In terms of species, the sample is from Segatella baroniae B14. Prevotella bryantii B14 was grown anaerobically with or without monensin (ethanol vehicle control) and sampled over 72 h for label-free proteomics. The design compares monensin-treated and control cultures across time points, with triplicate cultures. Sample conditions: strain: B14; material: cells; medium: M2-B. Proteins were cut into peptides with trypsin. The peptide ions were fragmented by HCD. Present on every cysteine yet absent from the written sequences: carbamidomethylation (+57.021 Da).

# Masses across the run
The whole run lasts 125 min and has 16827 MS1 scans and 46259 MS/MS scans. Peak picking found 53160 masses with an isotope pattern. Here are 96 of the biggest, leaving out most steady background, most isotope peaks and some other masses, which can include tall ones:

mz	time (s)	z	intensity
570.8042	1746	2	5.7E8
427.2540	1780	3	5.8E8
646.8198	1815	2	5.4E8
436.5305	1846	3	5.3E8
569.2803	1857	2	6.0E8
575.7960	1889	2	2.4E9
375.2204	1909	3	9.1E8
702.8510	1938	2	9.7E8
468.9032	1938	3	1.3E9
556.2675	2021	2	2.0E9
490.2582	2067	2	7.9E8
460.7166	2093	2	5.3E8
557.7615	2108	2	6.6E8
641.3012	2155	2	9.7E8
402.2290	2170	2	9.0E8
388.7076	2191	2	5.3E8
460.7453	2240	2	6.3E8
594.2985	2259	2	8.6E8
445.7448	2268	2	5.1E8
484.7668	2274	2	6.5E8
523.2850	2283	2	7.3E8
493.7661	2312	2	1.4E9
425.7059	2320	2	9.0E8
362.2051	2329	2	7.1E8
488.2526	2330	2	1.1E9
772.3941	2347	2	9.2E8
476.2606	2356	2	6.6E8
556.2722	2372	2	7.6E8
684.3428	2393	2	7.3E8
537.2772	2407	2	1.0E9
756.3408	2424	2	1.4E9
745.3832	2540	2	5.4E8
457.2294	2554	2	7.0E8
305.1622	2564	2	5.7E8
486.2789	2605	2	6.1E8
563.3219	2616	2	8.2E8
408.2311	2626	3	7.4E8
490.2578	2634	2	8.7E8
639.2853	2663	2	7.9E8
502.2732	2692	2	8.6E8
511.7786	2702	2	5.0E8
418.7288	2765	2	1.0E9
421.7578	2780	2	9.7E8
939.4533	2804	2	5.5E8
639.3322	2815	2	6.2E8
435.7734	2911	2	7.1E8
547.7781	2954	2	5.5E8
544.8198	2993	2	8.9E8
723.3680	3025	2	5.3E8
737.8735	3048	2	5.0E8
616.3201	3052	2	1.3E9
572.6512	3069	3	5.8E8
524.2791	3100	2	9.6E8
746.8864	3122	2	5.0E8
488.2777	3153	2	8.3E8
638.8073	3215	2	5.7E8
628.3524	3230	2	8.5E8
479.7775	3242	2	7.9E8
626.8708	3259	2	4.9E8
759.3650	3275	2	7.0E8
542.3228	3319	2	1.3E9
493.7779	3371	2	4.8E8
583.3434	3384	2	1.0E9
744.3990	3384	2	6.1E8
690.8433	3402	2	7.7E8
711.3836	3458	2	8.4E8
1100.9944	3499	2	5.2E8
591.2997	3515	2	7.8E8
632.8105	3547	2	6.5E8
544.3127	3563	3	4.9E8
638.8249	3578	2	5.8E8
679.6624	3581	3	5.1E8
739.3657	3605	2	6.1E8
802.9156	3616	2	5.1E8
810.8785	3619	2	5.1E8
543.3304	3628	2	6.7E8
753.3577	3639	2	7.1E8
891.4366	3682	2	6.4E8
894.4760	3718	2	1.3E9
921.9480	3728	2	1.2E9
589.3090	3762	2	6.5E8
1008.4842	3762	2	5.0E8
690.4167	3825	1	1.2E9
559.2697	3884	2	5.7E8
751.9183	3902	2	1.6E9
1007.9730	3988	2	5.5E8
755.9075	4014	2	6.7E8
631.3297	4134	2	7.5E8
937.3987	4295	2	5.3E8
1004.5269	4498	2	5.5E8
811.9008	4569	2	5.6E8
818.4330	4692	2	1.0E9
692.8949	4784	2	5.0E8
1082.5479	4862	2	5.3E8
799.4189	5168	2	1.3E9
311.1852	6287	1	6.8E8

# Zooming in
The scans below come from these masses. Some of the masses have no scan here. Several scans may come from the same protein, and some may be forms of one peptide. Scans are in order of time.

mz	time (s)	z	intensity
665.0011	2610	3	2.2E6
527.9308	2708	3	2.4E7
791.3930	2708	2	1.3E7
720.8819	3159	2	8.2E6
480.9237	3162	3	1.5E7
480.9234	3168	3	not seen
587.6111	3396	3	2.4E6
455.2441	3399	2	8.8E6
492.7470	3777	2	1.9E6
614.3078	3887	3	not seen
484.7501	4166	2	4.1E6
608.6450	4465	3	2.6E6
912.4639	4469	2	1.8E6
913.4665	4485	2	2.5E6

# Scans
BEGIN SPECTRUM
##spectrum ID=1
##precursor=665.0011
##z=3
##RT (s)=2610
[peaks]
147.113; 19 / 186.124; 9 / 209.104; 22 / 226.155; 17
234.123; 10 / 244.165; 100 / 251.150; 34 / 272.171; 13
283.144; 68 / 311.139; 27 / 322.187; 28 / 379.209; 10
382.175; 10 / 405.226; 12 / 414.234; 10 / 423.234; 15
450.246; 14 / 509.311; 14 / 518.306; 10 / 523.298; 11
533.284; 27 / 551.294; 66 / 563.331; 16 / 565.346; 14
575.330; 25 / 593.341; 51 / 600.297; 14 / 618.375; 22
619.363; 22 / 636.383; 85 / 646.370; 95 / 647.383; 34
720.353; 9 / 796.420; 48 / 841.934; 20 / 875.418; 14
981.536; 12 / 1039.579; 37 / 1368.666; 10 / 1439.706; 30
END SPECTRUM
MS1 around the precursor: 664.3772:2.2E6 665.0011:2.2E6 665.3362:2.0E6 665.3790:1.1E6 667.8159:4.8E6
Peptide: FYAEEEGKPVGIDKADPK
Confidence: 0.90
Protein: Phosphoglycerate kinase (pgk, D8DY78, Segatella baroniae)
Matched peaks: 244.165 [y2]; 283.144 [a2]; 1039.579 [y10]; 311.139 [b2]; 575.330 [y11-H2O++]; 841.934 [y16++]; 147.113 [y1]; 226.155 [y2-H2O]; 875.418 [b16++]; 414.234 [int GIDK]; 382.175 [b3]

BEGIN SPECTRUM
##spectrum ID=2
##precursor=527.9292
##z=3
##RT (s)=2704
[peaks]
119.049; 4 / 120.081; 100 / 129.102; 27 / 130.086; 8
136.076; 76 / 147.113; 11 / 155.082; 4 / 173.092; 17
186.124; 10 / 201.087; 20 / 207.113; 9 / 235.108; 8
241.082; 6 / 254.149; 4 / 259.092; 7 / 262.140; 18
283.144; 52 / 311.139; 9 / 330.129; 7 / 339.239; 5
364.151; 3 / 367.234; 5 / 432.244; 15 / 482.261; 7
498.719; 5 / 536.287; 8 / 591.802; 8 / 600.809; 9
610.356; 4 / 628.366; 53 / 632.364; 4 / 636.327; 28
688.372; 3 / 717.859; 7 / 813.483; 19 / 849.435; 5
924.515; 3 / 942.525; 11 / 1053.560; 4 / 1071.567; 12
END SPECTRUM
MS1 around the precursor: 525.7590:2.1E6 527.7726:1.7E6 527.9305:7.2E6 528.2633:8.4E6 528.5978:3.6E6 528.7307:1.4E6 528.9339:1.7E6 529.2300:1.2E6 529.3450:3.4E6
Compared with scan 1, this peptide measures about 411.22 Da lighter. The peaks in common include scan 1's b2 and y1. Moved by the same mass, divided by the ion's charge: scan 1's y10 to 628.366 (y6 here), y16++ to 636.327 (y12++ here).
Peptide: FYAEEEGKPVGIDK
Confidence: 0.99
Protein: Phosphoglycerate kinase (pgk, D8DY78, Segatella baroniae)
Matched peaks: 120.081 [F immonium]; 136.076 [Y immonium]; 628.366 [y6]; 283.144 [a2]; 636.327 [y12++]; 129.102 [y1-H2O]; 201.087 [int AE]; 813.483 [y8]; 262.140 [y2]; 173.092 [int AE-CO]; 432.244 [y4]; 1071.567 [y10]; 942.525 [y9]; 147.113 [y1]; 186.124 [int GK]; 600.809 [y11++]; 207.113 [int YA-CO]; 311.139 [b2]; 130.086 [y1-NH3]; 591.802 [y11-H2O++]; 235.108 [int YA]; 536.287 [y10++]; 482.261 [int PVGID]; 717.859 [y13++]; 259.092 [int EE]; 330.129 [int AEE]; 241.082 [int EE-H2O]; 367.234 [int PVGI]; 1053.560 [y10-H2O]; 254.149 [int PVG]; 610.356 [y6-H2O]; 364.151 [int YAE]; 924.515 [y9-H2O]

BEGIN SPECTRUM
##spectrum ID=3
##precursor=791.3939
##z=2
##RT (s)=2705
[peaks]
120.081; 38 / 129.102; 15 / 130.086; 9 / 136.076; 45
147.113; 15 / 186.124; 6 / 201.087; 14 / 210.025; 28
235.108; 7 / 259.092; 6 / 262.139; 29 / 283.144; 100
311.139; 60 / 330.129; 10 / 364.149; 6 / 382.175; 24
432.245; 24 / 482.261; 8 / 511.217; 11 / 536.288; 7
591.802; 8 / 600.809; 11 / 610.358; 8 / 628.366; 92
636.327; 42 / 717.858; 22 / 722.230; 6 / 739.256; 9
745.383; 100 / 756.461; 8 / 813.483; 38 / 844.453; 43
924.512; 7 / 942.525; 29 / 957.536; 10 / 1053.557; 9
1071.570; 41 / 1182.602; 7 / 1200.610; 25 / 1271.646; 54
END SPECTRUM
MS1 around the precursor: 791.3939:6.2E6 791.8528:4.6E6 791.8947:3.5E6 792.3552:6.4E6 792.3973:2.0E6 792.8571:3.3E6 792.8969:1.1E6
The same neutral mass as scan 2, in a different charge state and at about the same time. The peaks in common include scan 2's y6, y8, y9, y10, y10++, y11++, y12++ and y13++.
Peptide: FYAEEEGKPVGIDK
Confidence: 0.99
Protein: Phosphoglycerate kinase (pgk, D8DY78, Segatella baroniae)
Matched peaks: 283.144 [a2]; 628.366 [y6]; 311.139 [b2]; 1271.646 [y12]; 136.076 [Y immonium]; 636.327 [y12++]; 1071.570 [y10]; 120.081 [F immonium]; 813.483 [y8]; 942.525 [y9]; 262.139 [y2]; 1200.610 [y11]; 382.175 [b3]; 432.245 [y4]; 717.858 [y13++]; 147.113 [y1]; 129.102 [y1-H2O]; 201.087 [int AE]; 511.217 [b4]; 600.809 [y11++]; 330.129 [int AEE]; 1053.557 [y10-H2O]; 130.086 [y1-NH3]; 482.261 [int PVGID]; 591.802 [y11-H2O++]; 756.461 [y7]; 610.358 [y6-H2O]; 924.512 [y9-H2O]; 536.288 [y10++]; 235.108 [int YA]; 1182.602 [y11-H2O]; 186.124 [int GK]; 364.149 [int YAE]; 259.092 [int EE]

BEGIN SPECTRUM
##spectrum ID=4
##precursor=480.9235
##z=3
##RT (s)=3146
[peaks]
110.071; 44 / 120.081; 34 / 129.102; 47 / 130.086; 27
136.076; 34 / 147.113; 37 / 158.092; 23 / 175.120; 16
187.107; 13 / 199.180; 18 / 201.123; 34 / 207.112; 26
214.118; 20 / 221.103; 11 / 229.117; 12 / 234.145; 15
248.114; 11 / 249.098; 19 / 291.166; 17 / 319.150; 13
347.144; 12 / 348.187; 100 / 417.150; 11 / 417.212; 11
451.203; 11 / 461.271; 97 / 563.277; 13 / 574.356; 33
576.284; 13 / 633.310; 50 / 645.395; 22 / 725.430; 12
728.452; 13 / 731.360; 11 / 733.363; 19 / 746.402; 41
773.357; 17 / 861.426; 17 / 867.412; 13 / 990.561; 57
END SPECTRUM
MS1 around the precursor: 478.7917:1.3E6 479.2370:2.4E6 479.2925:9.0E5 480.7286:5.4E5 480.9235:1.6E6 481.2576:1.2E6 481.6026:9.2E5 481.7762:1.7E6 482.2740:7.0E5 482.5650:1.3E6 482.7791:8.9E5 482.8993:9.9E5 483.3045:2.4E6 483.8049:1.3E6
Peptide: NAQHPFTAIIGGSK
Confidence: 0.99
Protein: Phosphoglycerate kinase (pgk, D8DY78, Segatella baroniae)
Matched peaks: 348.187 [y4]; 461.271 [y5]; 990.561 [y10]; 129.102 [y1-H2O]; 110.071 [H immonium]; 147.113 [y1]; 120.081 [F immonium]; 574.356 [y6]; 130.086 [y1-NH3]; 158.092 [a2]; 645.395 [y7]; 291.166 [y3]; 234.145 [y2]; 867.412 [b8]; 451.203 [b4]; 417.212 [int PFTA]

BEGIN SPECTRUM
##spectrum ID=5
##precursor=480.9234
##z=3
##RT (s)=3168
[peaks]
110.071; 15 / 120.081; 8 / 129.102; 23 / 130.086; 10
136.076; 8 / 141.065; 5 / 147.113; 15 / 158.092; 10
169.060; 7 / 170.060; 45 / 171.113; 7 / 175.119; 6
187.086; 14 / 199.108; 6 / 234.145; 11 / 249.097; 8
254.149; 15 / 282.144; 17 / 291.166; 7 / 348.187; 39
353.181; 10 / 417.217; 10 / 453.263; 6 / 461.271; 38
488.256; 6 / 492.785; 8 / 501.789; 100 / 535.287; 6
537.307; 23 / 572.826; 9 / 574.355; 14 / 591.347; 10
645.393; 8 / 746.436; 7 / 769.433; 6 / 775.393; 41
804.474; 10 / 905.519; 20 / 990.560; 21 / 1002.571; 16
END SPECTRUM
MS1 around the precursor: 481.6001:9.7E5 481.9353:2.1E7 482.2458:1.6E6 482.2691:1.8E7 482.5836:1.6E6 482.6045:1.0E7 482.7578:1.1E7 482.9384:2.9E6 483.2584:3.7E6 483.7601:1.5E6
Same precursor as scan 4 and at about the same time. Shared peaks include that scan's y1, y2, y3, y4, y5, y6, y7 and y10.
Peptide: NAQHPFTAIIGGSK
Confidence: 0.99
Protein: Phosphoglycerate kinase (pgk, D8DY78, Segatella baroniae)
Matched peaks: 348.187 [y4]; 461.271 [y5]; 129.102 [y1-H2O]; 990.560 [y10]; 147.113 [y1]; 110.071 [H immonium]; 574.355 [y6]; 234.145 [y2]; 130.086 [y1-NH3]; 158.092 [a2]; 645.393 [y7]; 120.081 [F immonium]; 169.060 [b2-NH3]; 746.436 [y8]; 291.166 [y3]

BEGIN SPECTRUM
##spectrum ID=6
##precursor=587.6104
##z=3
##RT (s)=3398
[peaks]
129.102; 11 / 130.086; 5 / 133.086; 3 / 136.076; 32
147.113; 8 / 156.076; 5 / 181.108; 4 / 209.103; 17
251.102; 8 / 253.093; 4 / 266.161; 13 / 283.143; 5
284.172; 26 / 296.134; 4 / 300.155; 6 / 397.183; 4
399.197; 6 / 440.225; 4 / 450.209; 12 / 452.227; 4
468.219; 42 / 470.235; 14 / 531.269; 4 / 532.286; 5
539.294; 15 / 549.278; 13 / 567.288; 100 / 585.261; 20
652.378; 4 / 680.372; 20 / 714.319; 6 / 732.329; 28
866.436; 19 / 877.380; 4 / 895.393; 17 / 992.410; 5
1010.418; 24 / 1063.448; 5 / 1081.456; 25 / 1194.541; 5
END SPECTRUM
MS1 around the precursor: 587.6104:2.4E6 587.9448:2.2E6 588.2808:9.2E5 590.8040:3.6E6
Peptide: HASTAVIADYFDADHK
Confidence: 0.99
Protein: Phosphoglycerate kinase (pgk, D8DY78, Segatella baroniae)
Matched peaks: 567.288 [b6]; 468.219 [b5]; 136.076 [Y immonium]; 732.329 [y6]; 284.172 [y2]; 1081.456 [y9]; 1010.418 [y8]; 680.372 [b7]; 585.261 [y5]; 866.436 [b9]; 209.103 [b2]; 895.393 [y7]; 539.294 [a6]; 470.235 [y4]; 549.278 [b6-H2O]; 266.161 [y2-H2O]; 450.209 [b5-H2O]; 129.102 [y1-H2O]; 147.113 [y1]; 300.155 [int IAD]; 714.319 [y6-H2O]; 399.197 [y3]; 1063.448 [y9-H2O]; 992.410 [y8-H2O]; 1194.541 [y10]; 130.086 [y1-NH3]; 181.108 [a2]; 452.227 [y4-H2O]; 440.225 [a5]; 296.134 [b3]; 652.378 [a7]; 877.380 [y7-H2O]; 397.183 [b4]; 253.093 [int DH]

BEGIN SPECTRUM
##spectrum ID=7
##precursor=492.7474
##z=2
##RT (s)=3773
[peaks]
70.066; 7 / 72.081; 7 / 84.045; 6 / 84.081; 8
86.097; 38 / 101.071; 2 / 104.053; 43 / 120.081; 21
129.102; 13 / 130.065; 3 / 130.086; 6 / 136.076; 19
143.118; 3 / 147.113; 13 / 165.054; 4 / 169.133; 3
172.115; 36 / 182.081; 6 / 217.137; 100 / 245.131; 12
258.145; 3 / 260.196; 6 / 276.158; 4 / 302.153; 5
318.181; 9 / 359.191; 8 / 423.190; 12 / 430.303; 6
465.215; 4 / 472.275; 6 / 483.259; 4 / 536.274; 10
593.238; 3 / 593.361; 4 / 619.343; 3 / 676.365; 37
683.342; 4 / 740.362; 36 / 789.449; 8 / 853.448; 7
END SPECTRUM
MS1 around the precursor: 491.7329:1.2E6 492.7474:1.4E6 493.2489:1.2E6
Peptide: MLGFLM[Oxidation]EK
Confidence: 0.99
Protein: Phosphoglycerate kinase (pgk, D8DY78, Segatella baroniae)
Matched peaks: 217.137 [a2]; 104.053 [M immonium]; 86.097 [L/I immonium]; 676.365 [y6-CH4SO]; 740.362 [y6]; 120.081 [F immonium]; 129.102 [y1-H2O]; 147.113 [y1]; 423.190 [y3]; 245.131 [b2]; 536.274 [y4]; 318.181 [int LGF]; 84.081 [K-NH3 immonium]; 789.449 [y7-CH4SO]; 359.191 [y3-CH4SO]; 853.448 [y7]; 472.275 [y4-CH4SO]; 84.045 [E-H2O immonium]; 130.086 [y1-NH3]; 302.153 [b3]; 683.342 [y5]; 276.158 [y2]; 465.215 [int GFLM[Oxidation]]; 258.145 [y2-H2O]; 619.343 [y5-CH4SO]

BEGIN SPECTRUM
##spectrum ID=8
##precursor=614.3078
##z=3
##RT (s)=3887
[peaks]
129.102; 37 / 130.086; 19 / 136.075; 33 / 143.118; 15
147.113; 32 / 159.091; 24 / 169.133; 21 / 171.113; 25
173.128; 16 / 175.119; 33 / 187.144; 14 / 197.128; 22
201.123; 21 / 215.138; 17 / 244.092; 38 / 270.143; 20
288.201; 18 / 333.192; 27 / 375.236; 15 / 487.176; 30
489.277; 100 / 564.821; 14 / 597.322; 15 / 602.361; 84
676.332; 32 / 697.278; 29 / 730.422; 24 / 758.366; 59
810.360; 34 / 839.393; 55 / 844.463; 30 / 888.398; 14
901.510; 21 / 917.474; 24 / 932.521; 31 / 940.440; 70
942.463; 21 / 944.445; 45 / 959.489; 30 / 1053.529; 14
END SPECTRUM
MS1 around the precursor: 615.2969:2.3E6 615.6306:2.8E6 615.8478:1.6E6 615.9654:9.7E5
Peptide: SLHEDDLIPEALNVM[Oxidation]K picked at isotope +1
Confidence: 0.75
Alternatives: something else - 0.25
Protein: Phosphoglycerate kinase (pgk, D8DY78, Segatella baroniae), if the peptide is right
Matched peaks: 129.102 [y1-H2O]; 810.360 [b7]; 147.113 [y1]; 697.278 [b6]; 917.474 [y8]; 201.123 [b2]; 130.086 [y1-NH3]; 173.128 [a2]

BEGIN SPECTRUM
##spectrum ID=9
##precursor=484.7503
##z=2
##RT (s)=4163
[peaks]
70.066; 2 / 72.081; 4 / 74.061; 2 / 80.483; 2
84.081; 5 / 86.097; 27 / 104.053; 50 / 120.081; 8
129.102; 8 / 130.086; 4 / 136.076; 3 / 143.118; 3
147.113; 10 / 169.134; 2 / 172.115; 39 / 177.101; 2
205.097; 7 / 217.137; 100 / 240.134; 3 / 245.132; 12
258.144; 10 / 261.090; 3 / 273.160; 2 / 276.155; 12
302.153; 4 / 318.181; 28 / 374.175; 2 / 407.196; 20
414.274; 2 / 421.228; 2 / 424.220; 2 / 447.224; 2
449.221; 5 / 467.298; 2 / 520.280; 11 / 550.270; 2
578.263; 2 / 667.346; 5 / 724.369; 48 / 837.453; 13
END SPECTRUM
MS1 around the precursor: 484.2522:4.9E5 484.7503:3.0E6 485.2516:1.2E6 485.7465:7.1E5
Compared with scan 7, the neutral mass is about 15.99 Da lighter. Recurring here: that scan's b2, b3, y1 and y2. Shifted by that mass: that scan's y3 to 407.196, y4 to 520.280, y5 to 667.346, y6 to 724.369, y7 to 837.453.
Peptide: MLGFLMEK
Confidence: 0.99
Protein: Phosphoglycerate kinase (pgk, D8DY78, Segatella baroniae)
Matched peaks: 217.137 [a2]; 104.053 [M immonium]; 724.369 [y6]; 318.181 [int LGF]; 86.097 [L/I immonium]; 407.196 [y3]; 837.453 [y7]; 245.132 [b2]; 276.155 [y2]; 520.280 [y4]; 147.113 [y1]; 258.144 [y2-H2O]; 129.102 [y1-H2O]; 120.081 [F immonium]; 205.097 [int GF]; 84.081 [K-NH3 immonium]; 667.346 [y5]; 449.221 [b4]; 130.086 [y1-NH3]; 302.153 [b3]; 261.090 [int ME]; 421.228 [a4]; 374.175 [int LME]; 177.101 [int GF-CO]

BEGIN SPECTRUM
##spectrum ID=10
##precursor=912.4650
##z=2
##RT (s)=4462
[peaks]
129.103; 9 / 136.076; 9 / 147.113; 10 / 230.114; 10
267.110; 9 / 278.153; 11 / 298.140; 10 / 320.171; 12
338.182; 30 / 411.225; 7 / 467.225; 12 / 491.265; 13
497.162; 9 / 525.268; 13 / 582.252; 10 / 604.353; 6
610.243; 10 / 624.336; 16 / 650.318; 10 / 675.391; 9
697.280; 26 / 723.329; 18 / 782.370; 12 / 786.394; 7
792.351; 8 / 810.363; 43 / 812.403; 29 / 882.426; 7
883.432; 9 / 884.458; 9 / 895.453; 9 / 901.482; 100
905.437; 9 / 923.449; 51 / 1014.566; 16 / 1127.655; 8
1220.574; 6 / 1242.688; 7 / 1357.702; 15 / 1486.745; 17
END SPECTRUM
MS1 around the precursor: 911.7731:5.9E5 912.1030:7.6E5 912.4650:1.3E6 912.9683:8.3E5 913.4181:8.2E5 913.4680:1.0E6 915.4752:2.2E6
Peptide: SLHEDDLIPEALNVMK
Confidence: 0.99
Protein: Phosphoglycerate kinase (pgk, D8DY78, Segatella baroniae)
Matched peaks: 901.482 [y8]; 923.449 [b8]; 810.363 [b7]; 338.182 [b3]; 812.403 [y14++]; 697.280 [b6]; 1486.745 [y13]; 624.336 [int PEALNV]; 1014.566 [y9]; 1357.702 [y12]; 491.265 [y4]; 525.268 [int PEALN]; 467.225 [b4]; 320.171 [b3-H2O]; 782.370 [a7]; 278.153 [y2]; 582.252 [b5]; 298.140 [int PEA]; 147.113 [y1]; 884.458 [y8-NH3]; 895.453 [a8]; 129.103 [y1-H2O]; 675.391 [y6]; 497.162 [int HEDD]; 905.437 [b8-H2O]; 267.110 [int HE]; 1127.655 [y10]; 792.351 [b7-H2O]; 411.225 [int IPEA]; 1242.688 [y11]; 604.353 [y5]; 1220.574 [b11]

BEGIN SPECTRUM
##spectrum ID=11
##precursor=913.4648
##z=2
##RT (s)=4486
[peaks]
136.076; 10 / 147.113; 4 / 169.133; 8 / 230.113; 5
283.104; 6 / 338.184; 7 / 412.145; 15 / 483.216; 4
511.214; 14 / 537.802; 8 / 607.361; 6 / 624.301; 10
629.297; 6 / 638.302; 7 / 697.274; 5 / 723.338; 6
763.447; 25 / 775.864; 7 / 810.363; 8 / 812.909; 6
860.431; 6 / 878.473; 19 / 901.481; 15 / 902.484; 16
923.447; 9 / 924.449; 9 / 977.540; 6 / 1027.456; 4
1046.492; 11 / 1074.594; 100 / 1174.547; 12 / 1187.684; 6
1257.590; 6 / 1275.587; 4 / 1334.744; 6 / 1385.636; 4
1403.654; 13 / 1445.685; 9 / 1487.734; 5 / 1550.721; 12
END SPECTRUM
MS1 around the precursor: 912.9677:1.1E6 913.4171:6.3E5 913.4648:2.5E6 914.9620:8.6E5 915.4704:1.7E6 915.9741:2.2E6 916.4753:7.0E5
Peptide: SLHEDDLIPEALNVMK picked at isotope +2
Confidence: 0.80
Alternatives: something else - 0.20
Protein: Phosphoglycerate kinase (pgk, D8DY78, Segatella baroniae), if the peptide is right
Matched peaks: 902.484 [y8 iso1]; 901.481 [y8]; 923.447 [b8]; 924.449 [b8 iso1]; 810.363 [b7]; 338.184 [b3]; 860.431 [y15-NH3++]; 697.274 [b6]; 147.113 [y1]

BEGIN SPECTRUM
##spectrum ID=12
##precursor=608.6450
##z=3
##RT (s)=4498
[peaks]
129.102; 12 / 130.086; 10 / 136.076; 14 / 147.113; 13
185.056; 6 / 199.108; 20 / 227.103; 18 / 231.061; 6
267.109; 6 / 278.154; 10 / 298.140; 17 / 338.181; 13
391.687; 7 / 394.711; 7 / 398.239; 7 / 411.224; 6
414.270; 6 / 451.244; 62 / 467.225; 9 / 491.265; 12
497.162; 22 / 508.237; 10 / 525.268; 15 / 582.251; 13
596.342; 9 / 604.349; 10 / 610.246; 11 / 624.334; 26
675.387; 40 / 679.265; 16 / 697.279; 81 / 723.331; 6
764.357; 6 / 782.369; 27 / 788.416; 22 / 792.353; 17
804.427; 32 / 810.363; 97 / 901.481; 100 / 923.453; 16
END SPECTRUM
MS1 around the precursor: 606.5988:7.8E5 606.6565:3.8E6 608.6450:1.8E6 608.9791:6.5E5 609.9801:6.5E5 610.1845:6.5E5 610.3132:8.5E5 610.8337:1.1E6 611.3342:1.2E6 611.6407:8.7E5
Same neutral mass as scan 10, in a different charge state. The peaks in common include scan 10's b7, b8, y1, y2, y4, y5, y6 and y8.
Peptide: SLHEDDLIPEALNVMK
Confidence: 0.99
Protein: Phosphoglycerate kinase (pgk, D8DY78, Segatella baroniae)
Matched peaks: 901.481 [y8]; 810.363 [b7]; 697.279 [b6]; 451.244 [y8++]; 675.387 [y6]; 804.427 [y7]; 782.369 [a7]; 624.334 [int PEALNV]; 497.162 [int HEDD]; 199.108 [int PE-CO]; 227.103 [int PE]; 298.140 [int PEA]; 792.353 [b7-H2O]; 923.453 [b8]; 679.265 [b6-H2O]; 525.268 [int PEALN]; 338.181 [b3]; 147.113 [y1]; 582.251 [b5]; 491.265 [y4]; 129.102 [y1-H2O]; 278.154 [y2]; 604.349 [y5]; 130.086 [y1-NH3]; 467.225 [b4]; 398.239 [int ALNV]; 267.109 [int HE]; 411.224 [int IPEA]; 231.061 [int DD]

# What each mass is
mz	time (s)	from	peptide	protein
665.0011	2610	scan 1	FYAEEEGKPVGIDKADPK	pgk
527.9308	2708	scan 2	FYAEEEGKPVGIDK	pgk
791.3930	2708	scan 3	FYAEEEGKPVGIDK	pgk
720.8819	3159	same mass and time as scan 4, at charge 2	NAQHPFTAIIGGSK	pgk
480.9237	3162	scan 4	NAQHPFTAIIGGSK	pgk
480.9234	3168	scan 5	NAQHPFTAIIGGSK	pgk
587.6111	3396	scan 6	HASTAVIADYFDADHK	pgk
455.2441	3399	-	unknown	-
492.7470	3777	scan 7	MLGFLM[Oxidation]EK	pgk
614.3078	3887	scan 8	SLHEDDLIPEALNVM[Oxidation]K picked at isotope +1 (uncertain)	pgk, if the peptide is right
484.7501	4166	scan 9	MLGFLMEK	pgk
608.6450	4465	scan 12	SLHEDDLIPEALNVMK	pgk
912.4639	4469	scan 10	SLHEDDLIPEALNVMK	pgk
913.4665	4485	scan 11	SLHEDDLIPEALNVMK picked at isotope +2 (uncertain)	pgk, if the peptide is right

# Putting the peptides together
- Scans 1, 2, 3, 4, 5, 6, 7, 9, 10 and 12: 6 peptides of Phosphoglycerate kinase (pgk, D8DY78, Segatella baroniae). These scans cover residues 115-132, 170-193, 204-217 and 256-271 of its 417 residues. Scans 8 and 11 may belong here too.